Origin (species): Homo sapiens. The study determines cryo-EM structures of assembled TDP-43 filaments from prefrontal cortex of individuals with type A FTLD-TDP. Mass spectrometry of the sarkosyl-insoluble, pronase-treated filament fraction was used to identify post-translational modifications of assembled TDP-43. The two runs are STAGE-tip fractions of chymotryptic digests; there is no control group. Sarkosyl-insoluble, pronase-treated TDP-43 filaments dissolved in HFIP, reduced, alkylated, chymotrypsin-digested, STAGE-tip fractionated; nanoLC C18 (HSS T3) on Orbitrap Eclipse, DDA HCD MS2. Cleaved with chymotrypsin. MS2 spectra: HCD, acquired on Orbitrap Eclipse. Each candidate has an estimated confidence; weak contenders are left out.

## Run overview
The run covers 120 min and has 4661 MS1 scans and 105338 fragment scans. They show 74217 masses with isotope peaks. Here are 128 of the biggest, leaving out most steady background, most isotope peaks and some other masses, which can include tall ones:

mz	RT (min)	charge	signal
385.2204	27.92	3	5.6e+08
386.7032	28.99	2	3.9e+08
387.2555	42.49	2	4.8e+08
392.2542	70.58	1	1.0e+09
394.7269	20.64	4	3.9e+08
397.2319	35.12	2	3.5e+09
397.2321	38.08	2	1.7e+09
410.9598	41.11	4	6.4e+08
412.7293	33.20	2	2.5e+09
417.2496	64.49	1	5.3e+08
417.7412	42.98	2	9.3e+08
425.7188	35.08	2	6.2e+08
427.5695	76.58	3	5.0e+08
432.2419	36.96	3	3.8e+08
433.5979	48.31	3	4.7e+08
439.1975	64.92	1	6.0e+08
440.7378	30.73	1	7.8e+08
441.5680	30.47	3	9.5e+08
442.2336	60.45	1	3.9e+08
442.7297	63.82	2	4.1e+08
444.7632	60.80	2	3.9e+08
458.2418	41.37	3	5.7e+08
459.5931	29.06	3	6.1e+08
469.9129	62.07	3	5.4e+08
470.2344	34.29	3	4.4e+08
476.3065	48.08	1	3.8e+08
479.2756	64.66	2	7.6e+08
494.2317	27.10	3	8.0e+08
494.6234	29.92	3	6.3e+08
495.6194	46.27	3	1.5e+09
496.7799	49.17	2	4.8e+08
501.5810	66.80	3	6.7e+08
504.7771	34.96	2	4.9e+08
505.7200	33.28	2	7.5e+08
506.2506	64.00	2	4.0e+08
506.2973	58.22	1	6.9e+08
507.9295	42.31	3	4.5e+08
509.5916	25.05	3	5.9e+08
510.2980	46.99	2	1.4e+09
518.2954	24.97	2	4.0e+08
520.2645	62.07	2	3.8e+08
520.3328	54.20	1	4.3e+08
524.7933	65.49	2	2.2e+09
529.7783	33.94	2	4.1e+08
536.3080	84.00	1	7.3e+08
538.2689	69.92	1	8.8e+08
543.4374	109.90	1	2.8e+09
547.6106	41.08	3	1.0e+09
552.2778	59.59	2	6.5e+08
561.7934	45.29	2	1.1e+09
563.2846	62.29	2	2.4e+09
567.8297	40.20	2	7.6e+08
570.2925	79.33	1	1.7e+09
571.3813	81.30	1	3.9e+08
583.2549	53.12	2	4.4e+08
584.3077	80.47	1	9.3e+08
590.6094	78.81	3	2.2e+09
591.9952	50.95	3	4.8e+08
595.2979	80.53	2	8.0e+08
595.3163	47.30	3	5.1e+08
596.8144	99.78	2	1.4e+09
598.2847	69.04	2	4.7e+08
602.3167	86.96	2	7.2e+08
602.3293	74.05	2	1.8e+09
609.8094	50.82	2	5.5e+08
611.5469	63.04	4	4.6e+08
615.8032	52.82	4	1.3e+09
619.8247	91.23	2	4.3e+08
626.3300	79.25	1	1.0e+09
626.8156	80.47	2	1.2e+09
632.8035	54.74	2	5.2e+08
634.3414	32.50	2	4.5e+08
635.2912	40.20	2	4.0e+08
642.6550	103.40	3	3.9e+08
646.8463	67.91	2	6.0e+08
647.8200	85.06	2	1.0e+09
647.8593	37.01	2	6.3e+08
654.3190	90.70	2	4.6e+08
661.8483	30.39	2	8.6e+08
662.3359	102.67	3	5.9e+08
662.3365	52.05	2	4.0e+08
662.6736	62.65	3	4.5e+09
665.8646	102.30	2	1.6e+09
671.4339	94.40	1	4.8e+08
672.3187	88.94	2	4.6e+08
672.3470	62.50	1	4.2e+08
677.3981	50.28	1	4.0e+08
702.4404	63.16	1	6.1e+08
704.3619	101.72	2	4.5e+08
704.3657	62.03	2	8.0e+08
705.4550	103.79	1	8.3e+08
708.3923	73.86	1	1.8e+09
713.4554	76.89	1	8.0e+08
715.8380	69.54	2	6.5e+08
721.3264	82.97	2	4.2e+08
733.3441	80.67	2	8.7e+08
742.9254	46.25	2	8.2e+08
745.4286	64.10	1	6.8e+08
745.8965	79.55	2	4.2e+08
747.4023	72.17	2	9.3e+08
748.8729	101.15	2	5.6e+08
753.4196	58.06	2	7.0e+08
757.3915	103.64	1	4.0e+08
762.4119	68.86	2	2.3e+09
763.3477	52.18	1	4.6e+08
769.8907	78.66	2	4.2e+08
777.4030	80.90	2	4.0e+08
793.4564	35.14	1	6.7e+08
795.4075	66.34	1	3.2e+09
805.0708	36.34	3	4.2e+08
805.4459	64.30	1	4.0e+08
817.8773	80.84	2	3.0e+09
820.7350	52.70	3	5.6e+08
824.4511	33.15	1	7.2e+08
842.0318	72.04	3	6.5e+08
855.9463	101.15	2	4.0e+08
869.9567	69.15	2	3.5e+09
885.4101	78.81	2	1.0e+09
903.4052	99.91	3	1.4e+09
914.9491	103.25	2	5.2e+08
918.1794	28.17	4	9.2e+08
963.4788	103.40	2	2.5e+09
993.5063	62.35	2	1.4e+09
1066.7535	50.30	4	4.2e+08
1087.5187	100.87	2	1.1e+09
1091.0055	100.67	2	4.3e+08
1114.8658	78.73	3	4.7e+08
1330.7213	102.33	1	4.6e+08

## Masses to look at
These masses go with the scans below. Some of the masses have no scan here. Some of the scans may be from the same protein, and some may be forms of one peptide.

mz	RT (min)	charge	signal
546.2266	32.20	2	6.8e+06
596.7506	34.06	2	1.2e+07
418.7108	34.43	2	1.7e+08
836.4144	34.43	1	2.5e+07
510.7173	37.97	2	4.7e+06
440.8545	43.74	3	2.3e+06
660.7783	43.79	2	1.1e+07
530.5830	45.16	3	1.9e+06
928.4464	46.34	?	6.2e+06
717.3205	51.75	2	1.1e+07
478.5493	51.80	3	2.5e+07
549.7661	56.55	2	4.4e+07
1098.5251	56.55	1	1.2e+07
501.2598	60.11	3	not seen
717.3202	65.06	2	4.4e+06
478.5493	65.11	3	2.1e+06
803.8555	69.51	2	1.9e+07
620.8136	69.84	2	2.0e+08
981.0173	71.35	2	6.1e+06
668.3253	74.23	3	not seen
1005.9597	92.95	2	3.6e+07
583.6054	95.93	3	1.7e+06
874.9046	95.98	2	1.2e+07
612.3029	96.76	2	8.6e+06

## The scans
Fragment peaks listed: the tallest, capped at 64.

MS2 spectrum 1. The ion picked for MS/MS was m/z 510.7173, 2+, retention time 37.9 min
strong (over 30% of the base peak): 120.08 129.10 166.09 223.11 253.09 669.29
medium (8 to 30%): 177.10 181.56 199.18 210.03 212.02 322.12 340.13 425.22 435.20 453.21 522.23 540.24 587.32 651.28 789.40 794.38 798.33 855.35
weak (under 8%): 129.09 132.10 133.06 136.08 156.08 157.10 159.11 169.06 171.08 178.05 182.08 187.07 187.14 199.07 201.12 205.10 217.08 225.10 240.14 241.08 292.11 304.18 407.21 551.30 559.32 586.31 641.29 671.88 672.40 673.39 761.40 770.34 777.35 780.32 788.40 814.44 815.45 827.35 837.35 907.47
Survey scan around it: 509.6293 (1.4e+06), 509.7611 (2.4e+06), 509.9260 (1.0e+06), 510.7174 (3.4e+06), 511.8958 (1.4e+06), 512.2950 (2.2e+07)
Best candidate: HDSISEEGF - very high
From: Calcium/calmodulin-dependent protein kinase type II subunit beta (CAMK2B, Q13554) (or a close relative)
Peak annotations: F immonium at 120.08, y1 at 166.09, EG-H2O internal at 169.06, EG internal at 187.07, SE-H2O internal at 199.07, SI internal at 201.12, y2-H2O at 205.10, SE internal at 217.08, y2 at 223.11, a2 at 225.10, b2 at 253.09, b3-H2O at 322.12, b3 at 340.13, a4 at 425.22, b4-H2O at 435.20, b4 at 453.21, b5-H2O at 522.23, b5 at 540.24, a6 at 641.29, b6-H2O at 651.28, b6 at 669.29, a7 at 770.34, b7-H2O at 780.32, b7 at 798.33, a8 at 827.35, b8-H2O at 837.35, b8 at 855.35

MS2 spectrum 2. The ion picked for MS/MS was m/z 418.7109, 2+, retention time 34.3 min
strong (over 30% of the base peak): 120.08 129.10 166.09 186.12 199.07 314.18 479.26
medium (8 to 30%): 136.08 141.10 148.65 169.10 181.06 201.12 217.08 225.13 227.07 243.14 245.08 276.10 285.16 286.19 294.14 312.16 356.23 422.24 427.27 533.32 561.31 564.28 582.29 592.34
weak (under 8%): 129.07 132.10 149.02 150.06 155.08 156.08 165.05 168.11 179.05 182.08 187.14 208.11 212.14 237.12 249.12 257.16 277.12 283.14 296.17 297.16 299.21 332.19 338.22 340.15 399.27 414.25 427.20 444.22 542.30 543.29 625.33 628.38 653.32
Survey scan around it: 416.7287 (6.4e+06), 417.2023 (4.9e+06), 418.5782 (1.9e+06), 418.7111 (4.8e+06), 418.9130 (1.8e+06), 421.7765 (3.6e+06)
Best candidate: EDIGKGAF - very high
From: Calcium/calmodulin-dependent protein kinase type II subunit beta (CAMK2B, Q13554)
Peak annotations: F immonium at 120.08, GA internal at 129.07, y1 at 166.09, GK internal at 186.12, a2 at 217.08, b2-H2O at 227.07, y2 at 237.12, GKG internal at 243.14, b2 at 245.08, KGA internal at 257.16, y3 at 294.14, IGK internal at 299.21, GKGA internal at 314.18, b3-H2O at 340.15, IGKG internal at 356.23, y4 at 422.24, y5 at 479.26, b6-H2O at 582.29, y6 at 592.34, b7-H2O at 653.32

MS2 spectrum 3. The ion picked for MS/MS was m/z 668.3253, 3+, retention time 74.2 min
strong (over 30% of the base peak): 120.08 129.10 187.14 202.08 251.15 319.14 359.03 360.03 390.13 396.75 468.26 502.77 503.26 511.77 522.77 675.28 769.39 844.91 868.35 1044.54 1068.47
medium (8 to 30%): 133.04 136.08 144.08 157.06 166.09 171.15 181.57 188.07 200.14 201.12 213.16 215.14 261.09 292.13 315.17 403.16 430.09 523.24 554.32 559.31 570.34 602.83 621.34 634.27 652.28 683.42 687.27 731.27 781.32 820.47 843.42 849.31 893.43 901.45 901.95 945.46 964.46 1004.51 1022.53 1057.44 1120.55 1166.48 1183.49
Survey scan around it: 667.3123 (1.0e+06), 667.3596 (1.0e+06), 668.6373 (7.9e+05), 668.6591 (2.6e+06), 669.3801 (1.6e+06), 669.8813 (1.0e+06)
Best candidate: SNIVRLHDSISEEGFHY - very high
From: Calcium/calmodulin-dependent protein kinase type II subunit beta (CAMK2B, Q13554)
Peak annotations: F immonium at 120.08, Y immonium at 136.08, SI internal at 201.12, b2 at 202.08, IV internal at 213.16, LH internal at 251.15, b3 at 315.17, y2 at 319.14, b8++ at 468.26, b9-H2O++ at 502.77, b9-NH3++ at 503.26, b9++ at 511.77, y4 at 523.24, b10-H2O++ at 559.31, b5 at 570.34, b11-H2O++ at 602.83, y5-H2O at 634.27, y5 at 652.28, b6 at 683.42, b14++ at 769.39, y6 at 781.32, b7 at 820.47, y14++ at 844.91, y7 at 868.35, y15++ at 901.45, y15++ isotope at 901.95, b9-H2O at 1004.51, b9 at 1022.53, y9 at 1068.47, y10 at 1183.49

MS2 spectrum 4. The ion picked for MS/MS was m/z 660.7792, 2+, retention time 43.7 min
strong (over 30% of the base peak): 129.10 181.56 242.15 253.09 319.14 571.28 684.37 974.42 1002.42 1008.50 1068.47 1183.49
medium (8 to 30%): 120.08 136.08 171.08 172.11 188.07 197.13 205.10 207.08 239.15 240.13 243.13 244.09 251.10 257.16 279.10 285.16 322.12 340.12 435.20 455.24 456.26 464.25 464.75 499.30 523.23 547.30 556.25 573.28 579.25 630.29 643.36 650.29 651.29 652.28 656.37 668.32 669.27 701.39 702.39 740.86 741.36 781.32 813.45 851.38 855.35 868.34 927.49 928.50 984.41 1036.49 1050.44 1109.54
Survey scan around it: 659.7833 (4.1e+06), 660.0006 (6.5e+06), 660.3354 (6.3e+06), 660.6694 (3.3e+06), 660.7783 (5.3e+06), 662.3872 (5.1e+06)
Relative to scan 1, this peptide measures about 300.12 Da heavier. The peaks in common include that scan's b2, b3 and b8. Moved by the same mass: scan 1's y2 to 523.23 (y4 here).
Best candidate: HDSISEEGFHY - very high
From: Calcium/calmodulin-dependent protein kinase type II subunit beta (CAMK2B, Q13554) (or a close relative)
Peak annotations: F immonium at 120.08, Y immonium at 136.08, b2 at 253.09, y2 at 319.14, b3-H2O at 322.12, b3 at 340.12, b4-H2O at 435.20, y4 at 523.23, y5 at 652.28, y6 at 781.32, b8 at 855.35, y7 at 868.34, a9 at 974.42, b9-H2O at 984.41, b9 at 1002.42, y9-H2O at 1050.44, y9 at 1068.47, y10 at 1183.49
Likely co-fragmented peptide: AREVDLKDYEDQQKQL (3+), giving b4 at 456.26, b5 at 571.28, b6 at 684.37, b8 at 927.49

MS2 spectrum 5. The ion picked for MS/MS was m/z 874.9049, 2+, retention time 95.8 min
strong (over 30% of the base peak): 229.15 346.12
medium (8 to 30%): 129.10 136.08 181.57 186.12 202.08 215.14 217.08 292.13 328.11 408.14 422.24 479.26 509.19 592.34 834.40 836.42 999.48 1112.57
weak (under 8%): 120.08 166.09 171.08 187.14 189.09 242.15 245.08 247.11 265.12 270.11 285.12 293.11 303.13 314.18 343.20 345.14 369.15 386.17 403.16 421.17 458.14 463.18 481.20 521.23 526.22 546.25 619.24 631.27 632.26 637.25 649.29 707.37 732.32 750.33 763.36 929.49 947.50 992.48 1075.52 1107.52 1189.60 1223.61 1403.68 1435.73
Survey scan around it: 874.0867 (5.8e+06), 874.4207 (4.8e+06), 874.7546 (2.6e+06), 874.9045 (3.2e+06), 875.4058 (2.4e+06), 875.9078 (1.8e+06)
Against scan 2, the neutral mass is about 912.39 Da heavier. Shared peaks include that scan's y1, y4, y5 and y6.
Best candidate: TDEYQLYEDIGKGAF - very high
From: Calcium/calmodulin-dependent protein kinase type II subunit beta (CAMK2B, Q13554)
Peak annotations: F immonium at 120.08, Y immonium at 136.08, y1 at 166.09, GK internal at 186.12, a2 at 189.09, b2 at 217.08, QL internal at 242.15, DE internal at 245.08, EY-CO internal at 265.12, YQ internal at 292.13, EY internal at 293.11, GKGA internal at 314.18, b3-H2O at 328.11, b3 at 346.12, EYQ-H2O internal at 403.16, DEY internal at 408.14, EYQ internal at 421.17, y4 at 422.24, y5 at 479.26, a4 at 481.20, b4 at 509.19, LYED internal at 521.23, y6 at 592.34, b5-H2O at 619.24, b5 at 637.25, y7 at 707.37, b6-H2O at 732.32, b6 at 750.33, y8 at 836.42, y9 at 999.48, y10 at 1112.57, y11-NH3 at 1223.61, y12 at 1403.68

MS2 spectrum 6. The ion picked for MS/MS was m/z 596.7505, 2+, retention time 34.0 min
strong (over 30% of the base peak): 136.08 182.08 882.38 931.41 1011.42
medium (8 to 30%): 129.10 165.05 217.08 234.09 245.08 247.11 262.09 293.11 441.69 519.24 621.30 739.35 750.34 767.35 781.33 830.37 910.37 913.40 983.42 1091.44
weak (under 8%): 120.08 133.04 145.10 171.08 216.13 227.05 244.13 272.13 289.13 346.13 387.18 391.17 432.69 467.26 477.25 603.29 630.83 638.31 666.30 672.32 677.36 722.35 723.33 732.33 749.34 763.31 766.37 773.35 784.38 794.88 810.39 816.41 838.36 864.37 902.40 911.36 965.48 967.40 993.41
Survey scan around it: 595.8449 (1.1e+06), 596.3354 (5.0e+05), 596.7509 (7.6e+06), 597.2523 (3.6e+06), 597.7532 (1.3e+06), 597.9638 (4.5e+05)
Best candidate: TC[Carbamidomethyl]TRFTDEY - very high
From: Calcium/calmodulin-dependent protein kinase type II subunit beta (CAMK2B, Q13554) (or a close relative)
Peak annotations: F immonium at 120.08, C(cam) immonium at 133.04, Y immonium at 136.08, y1 at 182.08, TD internal at 217.08, a2 at 234.09, DE internal at 245.08, b2 at 262.09, y2-H2O at 293.11, b7-H2O++ at 432.69, b7++ at 441.69, b4 at 519.24, a5 at 638.31, b5 at 666.30, a6 at 739.35, b6-H2O at 749.34, b6 at 767.35, y6 at 830.37, b7-H2O at 864.37, b7 at 882.38, y7-H2O at 913.40, y7 at 931.41, a8 at 983.42, b8-H2O at 993.41, b8 at 1011.42, y8 at 1091.44

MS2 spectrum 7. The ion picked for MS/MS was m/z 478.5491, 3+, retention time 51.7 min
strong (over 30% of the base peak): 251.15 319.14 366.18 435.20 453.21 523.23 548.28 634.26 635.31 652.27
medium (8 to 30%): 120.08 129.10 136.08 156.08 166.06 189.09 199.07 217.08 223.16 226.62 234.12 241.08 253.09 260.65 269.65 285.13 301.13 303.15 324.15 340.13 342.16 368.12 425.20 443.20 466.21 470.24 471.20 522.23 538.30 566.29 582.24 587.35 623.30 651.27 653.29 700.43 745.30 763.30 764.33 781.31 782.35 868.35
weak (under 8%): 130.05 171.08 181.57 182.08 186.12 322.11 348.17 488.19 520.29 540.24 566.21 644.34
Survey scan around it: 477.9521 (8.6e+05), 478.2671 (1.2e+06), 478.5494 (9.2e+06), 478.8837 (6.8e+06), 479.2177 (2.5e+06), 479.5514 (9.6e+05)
Relative to scan 4, this peptide measures about 113.08 Da heavier. Recurring here: that scan's y2, y4, y5, y6 and y7. Moved by the same mass: that scan's b2 to 366.18 (b3 here), b3 to 453.21 (b4 here).
Best candidate: LHDSISEEGFHY - very high
From: Calcium/calmodulin-dependent protein kinase type II subunit beta (CAMK2B, Q13554) (or a close relative)
Peak annotations: F immonium at 120.08, Y immonium at 136.08, y1 at 182.08, SE-CO internal at 189.09, SE-H2O internal at 199.07, SE internal at 217.08, a2 at 223.16, b2 at 251.15, HD internal at 253.09, FH internal at 285.13, y2-H2O at 301.13, y2 at 319.14, HDS-H2O internal at 322.11, HDS internal at 340.13, GFH internal at 342.16, b3-H2O at 348.17, b3 at 366.18, b4-H2O at 435.20, b4 at 453.21, y3 at 466.21, EGFH internal at 471.20, y4 at 523.23, a5 at 538.30, b5-H2O at 548.28, b5 at 566.29, y5-H2O at 634.26, b6-H2O at 635.31, y5 at 652.27, y6-H2O at 763.30, y6 at 781.31, y7 at 868.35

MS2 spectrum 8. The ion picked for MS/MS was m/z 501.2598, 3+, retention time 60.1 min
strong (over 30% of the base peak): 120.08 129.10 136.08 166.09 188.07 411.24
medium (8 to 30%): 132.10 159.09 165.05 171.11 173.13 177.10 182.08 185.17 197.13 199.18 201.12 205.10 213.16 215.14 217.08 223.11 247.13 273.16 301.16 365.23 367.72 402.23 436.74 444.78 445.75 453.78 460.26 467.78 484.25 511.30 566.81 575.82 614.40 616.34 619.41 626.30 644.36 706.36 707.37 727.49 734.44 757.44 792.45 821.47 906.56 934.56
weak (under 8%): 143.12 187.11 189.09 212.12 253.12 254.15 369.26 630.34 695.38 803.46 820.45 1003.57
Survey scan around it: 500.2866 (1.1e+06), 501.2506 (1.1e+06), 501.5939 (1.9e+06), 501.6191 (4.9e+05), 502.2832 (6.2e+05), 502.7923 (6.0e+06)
Relative to scan 1, the neutral mass is about 481.34 Da heavier. Recurring here: scan 1's y1 and y2. Shifted by that mass: that scan's b2 to 734.44 (b6 here), b3 to 821.47 (b7 here), b4 to 934.56 (b8 here).
Best candidate: IVRLHDSISEEGF - very high
From: Calcium/calmodulin-dependent protein kinase type II subunit beta (CAMK2B, Q13554) (or a close relative)
Peak annotations: F immonium at 120.08, y1 at 166.09, SI-CO internal at 173.13, a2 at 185.17, SE-CO internal at 189.09, SI internal at 201.12, y2-H2O at 205.10, b2 at 213.16, SE internal at 217.08, y2 at 223.11, b6++ at 367.72, b3 at 369.26, b7-H2O++ at 402.23, b7++ at 411.24, b8++ at 467.78, b9++ at 511.30, b10-H2O++ at 566.81, b10++ at 575.82, b5 at 619.41, b6 at 734.44, b7-H2O at 803.46, b7 at 821.47, a8 at 906.56, b8 at 934.56, b9-H2O at 1003.57

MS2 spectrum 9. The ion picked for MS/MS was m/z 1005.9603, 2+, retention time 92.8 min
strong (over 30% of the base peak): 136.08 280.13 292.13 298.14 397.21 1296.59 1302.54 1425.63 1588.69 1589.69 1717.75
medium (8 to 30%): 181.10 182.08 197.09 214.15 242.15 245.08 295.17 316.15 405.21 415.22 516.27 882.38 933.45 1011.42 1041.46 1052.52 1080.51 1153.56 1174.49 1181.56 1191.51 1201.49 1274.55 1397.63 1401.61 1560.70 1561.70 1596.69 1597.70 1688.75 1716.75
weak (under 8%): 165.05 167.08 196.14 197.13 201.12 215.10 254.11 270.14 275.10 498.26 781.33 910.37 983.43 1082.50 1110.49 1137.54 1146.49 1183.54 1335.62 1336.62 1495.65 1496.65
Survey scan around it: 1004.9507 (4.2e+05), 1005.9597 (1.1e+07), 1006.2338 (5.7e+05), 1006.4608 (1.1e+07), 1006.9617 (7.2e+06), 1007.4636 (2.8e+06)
Best candidate: [Acetyl]-ATTVTC[Carbamidomethyl]TRFTDEYQLY - very high
From: Calcium/calmodulin-dependent protein kinase type II subunit beta (CAMK2B, Q13554)
Peak annotations: Y immonium at 136.08, y1 at 182.08, b2-H2O at 197.09, TV internal at 201.12, QL-CO internal at 214.15, b2 at 215.10, QL internal at 242.15, DE internal at 245.08, YQ internal at 292.13, y2 at 295.17, b3-H2O at 298.14, b3 at 316.15, b4-H2O at 397.21, y3-H2O at 405.21, b4 at 415.22, b5-H2O at 498.26, b5 at 516.27, b8 at 933.45, a9 at 1052.52, b9 at 1080.51, a10 at 1153.56, b10 at 1181.56, b11 at 1296.59, y10 at 1335.62, y10 isotope at 1336.62, a12 at 1397.63, b12 at 1425.63, y11 at 1495.65, y11 isotope at 1496.65, a13 at 1560.70, a13 isotope at 1561.70, b13 at 1588.69, b13 isotope at 1589.69, y12 at 1596.69, y12 isotope at 1597.70, a14 at 1688.75, b14 at 1716.75, b14 isotope at 1717.75

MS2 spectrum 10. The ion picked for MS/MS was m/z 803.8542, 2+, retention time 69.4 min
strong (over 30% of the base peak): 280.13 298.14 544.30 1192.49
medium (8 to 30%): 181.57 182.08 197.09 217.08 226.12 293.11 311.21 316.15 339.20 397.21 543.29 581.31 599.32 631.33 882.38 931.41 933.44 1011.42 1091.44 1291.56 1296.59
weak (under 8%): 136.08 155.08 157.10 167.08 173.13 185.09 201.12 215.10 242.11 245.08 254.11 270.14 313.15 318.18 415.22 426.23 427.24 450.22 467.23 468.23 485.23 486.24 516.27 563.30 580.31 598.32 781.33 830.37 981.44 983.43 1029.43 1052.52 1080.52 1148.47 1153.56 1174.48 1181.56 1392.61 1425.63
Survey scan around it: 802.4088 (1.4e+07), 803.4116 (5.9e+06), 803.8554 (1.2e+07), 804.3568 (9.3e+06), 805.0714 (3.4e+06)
Against scan 9, this peptide measures about 404.21 Da lighter. Recurring here: that scan's b4, b5, b8, b9, b10, b11, b12 and y1. Shifted by that mass: scan 9's y10 to 931.41 (y7 here), y11 to 1091.44 (y8 here), y12 to 1192.49 (y9 here).
Best candidate: [Acetyl]-ATTVTC[Carbamidomethyl]TRFTDEY - very high
From: Calcium/calmodulin-dependent protein kinase type II subunit beta (CAMK2B, Q13554)
Peak annotations: Y immonium at 136.08, TV-CO internal at 173.13, y1 at 182.08, b2-H2O at 197.09, TV internal at 201.12, b2 at 215.10, TD internal at 217.08, DE internal at 245.08, y2-H2O at 293.11, b3-H2O at 298.14, b3 at 316.15, b4-H2O at 397.21, b4 at 415.22, b8++ at 467.23, b5 at 516.27, y6 at 830.37, y7 at 931.41, b8 at 933.44, a9 at 1052.52, b9 at 1080.52, y8 at 1091.44, a10 at 1153.56, y9-H2O at 1174.48, b10 at 1181.56, y9 at 1192.49, y10 at 1291.56, b11 at 1296.59, y11 at 1392.61, b12 at 1425.63

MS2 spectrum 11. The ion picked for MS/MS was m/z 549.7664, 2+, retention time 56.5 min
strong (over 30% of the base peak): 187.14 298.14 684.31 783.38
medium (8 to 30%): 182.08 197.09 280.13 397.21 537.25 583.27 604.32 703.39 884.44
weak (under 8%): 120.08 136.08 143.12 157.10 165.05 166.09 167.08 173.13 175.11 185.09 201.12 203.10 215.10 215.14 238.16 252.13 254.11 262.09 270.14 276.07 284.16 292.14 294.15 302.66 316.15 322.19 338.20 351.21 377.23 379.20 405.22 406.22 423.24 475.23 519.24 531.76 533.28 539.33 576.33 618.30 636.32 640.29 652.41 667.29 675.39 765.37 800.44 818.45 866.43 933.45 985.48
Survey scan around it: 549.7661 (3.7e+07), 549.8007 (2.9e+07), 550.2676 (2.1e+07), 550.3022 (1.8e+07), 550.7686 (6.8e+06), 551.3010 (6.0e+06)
Compared with scan 10, the neutral mass is about 508.18 Da lighter. The peaks in common include that scan's b2, b3 and b8. Shifted by that mass: scan 10's y6 to 322.19 (y2 here), y7 to 423.24 (y3 here), y8 to 583.27 (y4 here), y9 to 684.31 (y5 here), y10 to 783.38 (y6 here).
Best candidate: [Acetyl]-ATTVTC[Carbamidomethyl]TRF - very high
From: Calcium/calmodulin-dependent protein kinase type II subunit beta (CAMK2B, Q13554)
Peak annotations: F immonium at 120.08, y1 at 166.09, TV-CO internal at 173.13, TT-CO internal at 175.11, TT-H2O internal at 185.09, b2-H2O at 197.09, TV internal at 201.12, TT internal at 203.10, b2 at 215.10, TC[Carbamidomethyl] internal at 262.09, b3-H2O at 298.14, b3 at 316.15, y2 at 322.19, b4-H2O at 397.21, y3-H2O at 405.22, y3 at 423.24, TC[Carbamidomethyl]TR internal at 519.24, y4 at 583.27, y5-NH3 at 667.29, y5 at 684.31, y6-H2O at 765.37, y6 at 783.38, b8 at 933.45, y8 at 985.48

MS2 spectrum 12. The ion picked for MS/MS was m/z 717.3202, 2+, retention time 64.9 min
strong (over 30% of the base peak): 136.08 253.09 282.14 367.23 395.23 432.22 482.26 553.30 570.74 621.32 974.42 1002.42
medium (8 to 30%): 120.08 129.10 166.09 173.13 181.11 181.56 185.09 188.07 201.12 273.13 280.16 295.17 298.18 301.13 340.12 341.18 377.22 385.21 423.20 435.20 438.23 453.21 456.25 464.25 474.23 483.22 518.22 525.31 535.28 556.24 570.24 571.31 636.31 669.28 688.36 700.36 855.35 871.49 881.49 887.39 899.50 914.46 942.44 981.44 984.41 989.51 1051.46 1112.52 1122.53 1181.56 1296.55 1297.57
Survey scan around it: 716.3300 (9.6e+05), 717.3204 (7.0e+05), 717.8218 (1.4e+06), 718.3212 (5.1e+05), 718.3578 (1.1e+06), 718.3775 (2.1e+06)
Compared with scan 4, the neutral mass is about 113.08 Da heavier. Shared peaks include scan 4's b2, b3, b8 and b9. Moved by the same mass: that scan's y2 to 432.22 (y3 here), y4 to 636.31 (y5 here), y7 to 981.44 (y8 here).
Best candidate: HDSISEEGFHYL - very high
From: Calcium/calmodulin-dependent protein kinase type II subunit beta (CAMK2B, Q13554) (or a close relative)
Peak annotations: F immonium at 120.08, Y immonium at 136.08, b2 at 253.09, y2 at 295.17, b3 at 340.12, y3 at 432.22, b4-H2O at 435.20, b4 at 453.21, b10++ at 570.24, b10++ isotope at 570.74, y5 at 636.31, b6 at 669.28, b8 at 855.35, a9 at 974.42, y8 at 981.44, b9-H2O at 984.41, b9 at 1002.42

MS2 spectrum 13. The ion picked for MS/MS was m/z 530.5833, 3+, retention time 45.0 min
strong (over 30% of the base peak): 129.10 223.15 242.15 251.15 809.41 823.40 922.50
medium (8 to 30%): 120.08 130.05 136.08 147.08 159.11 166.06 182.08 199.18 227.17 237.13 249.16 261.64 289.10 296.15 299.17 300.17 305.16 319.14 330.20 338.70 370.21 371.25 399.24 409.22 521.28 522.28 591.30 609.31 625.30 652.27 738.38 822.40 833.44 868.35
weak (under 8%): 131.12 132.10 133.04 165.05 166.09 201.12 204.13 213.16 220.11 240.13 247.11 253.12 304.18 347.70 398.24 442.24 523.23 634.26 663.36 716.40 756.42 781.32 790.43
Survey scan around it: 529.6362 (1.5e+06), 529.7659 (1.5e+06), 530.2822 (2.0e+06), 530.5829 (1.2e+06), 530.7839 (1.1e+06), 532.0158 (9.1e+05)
Compared with scan 7, this peptide measures about 156.10 Da heavier. Shared peaks include scan 7's y1, y2, y4, y5, y6 and y7. Shifted by that mass: scan 7's b3 to 522.28 (b4 here), b4 to 609.31 (b5 here).
Best candidate: RLHDSISEEGFHY - very high
From: Calcium/calmodulin-dependent protein kinase type II subunit beta (CAMK2B, Q13554) (or a close relative)
Peak annotations: F immonium at 120.08, Y immonium at 136.08, y1 at 182.08, b3++ at 204.13, b4++ at 261.64, b5-H2O++ at 296.15, b5++ at 305.16, y2 at 319.14, b4 at 522.28, y4 at 523.23, b5-H2O at 591.30, b5 at 609.31, y5-H2O at 634.26, y5 at 652.27, y6 at 781.32, y7 at 868.35

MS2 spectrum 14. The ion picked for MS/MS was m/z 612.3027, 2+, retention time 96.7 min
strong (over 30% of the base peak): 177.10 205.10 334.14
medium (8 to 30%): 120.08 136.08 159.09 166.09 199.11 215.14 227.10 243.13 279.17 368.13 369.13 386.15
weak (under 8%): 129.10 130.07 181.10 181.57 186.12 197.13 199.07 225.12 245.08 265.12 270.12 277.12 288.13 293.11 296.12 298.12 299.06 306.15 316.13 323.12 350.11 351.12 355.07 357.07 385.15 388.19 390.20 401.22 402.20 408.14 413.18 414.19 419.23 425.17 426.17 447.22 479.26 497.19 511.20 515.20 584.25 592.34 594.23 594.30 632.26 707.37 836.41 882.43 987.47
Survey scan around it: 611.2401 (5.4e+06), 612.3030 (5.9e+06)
Compared with scan 2, the neutral mass is about 387.18 Da heavier. Recurring here: scan 2's y1, y5 and y6. Moved by the same mass: scan 2's b2 to 632.26 (b5 here).
Best candidate: [Gln->pyro-Glu]-QLYEDIGKGAF - high
From: Calcium/calmodulin-dependent protein kinase type II subunit beta (CAMK2B, Q13554)
Peak annotations: F immonium at 120.08, Y immonium at 136.08, y1 at 166.09, a2 at 197.13, b2 at 225.12, b3 at 388.19, y5 at 479.26, y6 at 592.34, b5 at 632.26, y7 at 707.37, y8 at 836.41, b9 at 987.47

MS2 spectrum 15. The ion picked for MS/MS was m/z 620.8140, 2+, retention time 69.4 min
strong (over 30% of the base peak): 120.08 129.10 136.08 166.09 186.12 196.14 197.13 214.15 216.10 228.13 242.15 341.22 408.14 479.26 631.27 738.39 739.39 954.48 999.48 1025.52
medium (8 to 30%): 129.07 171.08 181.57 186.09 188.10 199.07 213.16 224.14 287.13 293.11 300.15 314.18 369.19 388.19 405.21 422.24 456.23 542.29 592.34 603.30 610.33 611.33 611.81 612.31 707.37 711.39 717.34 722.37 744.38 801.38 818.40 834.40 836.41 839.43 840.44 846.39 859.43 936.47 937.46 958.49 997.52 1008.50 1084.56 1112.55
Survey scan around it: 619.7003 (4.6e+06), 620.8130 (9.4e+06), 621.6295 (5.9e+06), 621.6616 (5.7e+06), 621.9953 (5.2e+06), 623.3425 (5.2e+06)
Against scan 14, this peptide measures about 17.02 Da heavier. The peaks in common include that scan's y1, y5, y6, y7 and y8. Moved by the same mass: that scan's b2 to 242.15, b3 to 405.21.
Best candidate: QLYEDIGKGAF - very high
From: Calcium/calmodulin-dependent protein kinase type II subunit beta (CAMK2B, Q13554)
Peak annotations: F immonium at 120.08, Y immonium at 136.08, y1 at 166.09, a2 at 214.15, b2-H2O at 224.14, b2 at 242.15, GKGA internal at 314.18, b3-NH3 at 388.19, b3 at 405.21, YED internal at 408.14, y4 at 422.24, y5 at 479.26, y6 at 592.34, p-H2O++ at 611.81, p-H2O++ isotope at 612.31, b5-H2O at 631.27, y7 at 707.37, b7-H2O at 801.38, y8-H2O at 818.40, y8 at 836.41, y9 at 999.48, y10 at 1112.55

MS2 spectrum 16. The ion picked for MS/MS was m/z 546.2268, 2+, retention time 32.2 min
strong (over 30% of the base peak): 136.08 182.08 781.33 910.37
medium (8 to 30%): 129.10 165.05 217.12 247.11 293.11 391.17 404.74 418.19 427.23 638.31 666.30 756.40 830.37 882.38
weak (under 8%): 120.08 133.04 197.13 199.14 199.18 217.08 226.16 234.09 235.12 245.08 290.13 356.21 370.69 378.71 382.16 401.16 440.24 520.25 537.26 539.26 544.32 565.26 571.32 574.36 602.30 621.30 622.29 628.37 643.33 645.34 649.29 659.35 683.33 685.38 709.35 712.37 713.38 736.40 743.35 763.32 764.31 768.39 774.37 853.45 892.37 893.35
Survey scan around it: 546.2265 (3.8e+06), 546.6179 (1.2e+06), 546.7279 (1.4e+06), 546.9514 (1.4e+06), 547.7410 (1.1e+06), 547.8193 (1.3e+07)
Compared with scan 6, the neutral mass is about 101.05 Da lighter. Shared peaks include scan 6's y1 and y6. Moved by the same mass, divided by the ion's charge: scan 6's b4 to 418.19 (b3 here), b5 to 565.26 (b4 here), b6 to 666.30 (b5 here), b7 to 781.33 (b6 here), b7++ to 391.17 (b6++ here).
Best candidate: C[Carbamidomethyl]TRFTDEY - very high
From: Calcium/calmodulin-dependent protein kinase type II subunit beta (CAMK2B, Q13554) (or a close relative)
Peak annotations: F immonium at 120.08, a1 at 133.04, Y immonium at 136.08, y1 at 182.08, TD internal at 217.08, a2 at 234.09, DE internal at 245.08, y2-H2O at 293.11, b6-H2O++ at 382.16, b6++ at 391.17, b3-NH3 at 401.16, b3 at 418.19, RFTD internal at 520.25, a4 at 537.26, b4 at 565.26, a5 at 638.31, b5 at 666.30, b6-H2O at 763.32, b6-NH3 at 764.31, b6 at 781.33, y6 at 830.37, a7 at 882.38, b7-H2O at 892.37, b7-NH3 at 893.35, b7 at 910.37

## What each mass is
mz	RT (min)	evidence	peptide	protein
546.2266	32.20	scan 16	C[Carbamidomethyl]TRFTDEY	CAMK2B (or a close relative)
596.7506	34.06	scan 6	TC[Carbamidomethyl]TRFTDEY	CAMK2B (or a close relative)
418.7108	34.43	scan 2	EDIGKGAF	CAMK2B
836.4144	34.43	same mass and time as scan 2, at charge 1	EDIGKGAF	CAMK2B
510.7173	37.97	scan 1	HDSISEEGF	CAMK2B (or a close relative)
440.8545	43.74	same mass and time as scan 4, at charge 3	HDSISEEGFHY	CAMK2B (or a close relative)
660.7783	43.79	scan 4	HDSISEEGFHY	CAMK2B (or a close relative)
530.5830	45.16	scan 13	RLHDSISEEGFHY	CAMK2B (or a close relative)
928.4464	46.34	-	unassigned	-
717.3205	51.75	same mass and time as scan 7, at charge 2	LHDSISEEGFHY	CAMK2B (or a close relative)
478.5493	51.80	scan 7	LHDSISEEGFHY	CAMK2B (or a close relative)
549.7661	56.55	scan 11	[Acetyl]-ATTVTC[Carbamidomethyl]TRF	CAMK2B
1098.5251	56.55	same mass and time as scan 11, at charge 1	[Acetyl]-ATTVTC[Carbamidomethyl]TRF	CAMK2B
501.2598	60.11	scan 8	IVRLHDSISEEGF	CAMK2B (or a close relative)
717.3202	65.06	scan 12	HDSISEEGFHYL	CAMK2B (or a close relative)
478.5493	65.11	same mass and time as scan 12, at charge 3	HDSISEEGFHYL	CAMK2B (or a close relative)
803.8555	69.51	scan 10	[Acetyl]-ATTVTC[Carbamidomethyl]TRFTDEY	CAMK2B
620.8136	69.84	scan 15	QLYEDIGKGAF	CAMK2B
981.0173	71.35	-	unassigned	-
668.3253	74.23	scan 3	SNIVRLHDSISEEGFHY	CAMK2B
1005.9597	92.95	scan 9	[Acetyl]-ATTVTC[Carbamidomethyl]TRFTDEYQLY	CAMK2B
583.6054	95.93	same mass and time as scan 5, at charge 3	TDEYQLYEDIGKGAF	CAMK2B
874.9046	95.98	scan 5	TDEYQLYEDIGKGAF	CAMK2B
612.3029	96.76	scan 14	[Gln->pyro-Glu]-QLYEDIGKGAF	CAMK2B

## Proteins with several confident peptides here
- Scans 1, 2, 3, 4, 5, 6, 7, 8, 9, 10, 11, 12, 13, 14, 15 and 16: 15 peptides of Calcium/calmodulin-dependent protein kinase type II subunit beta (CAMK2B, Q13554). These scans cover residues 2-25 and 71-88 of its 666 residues. 8 of the peptides could also come from a close relative.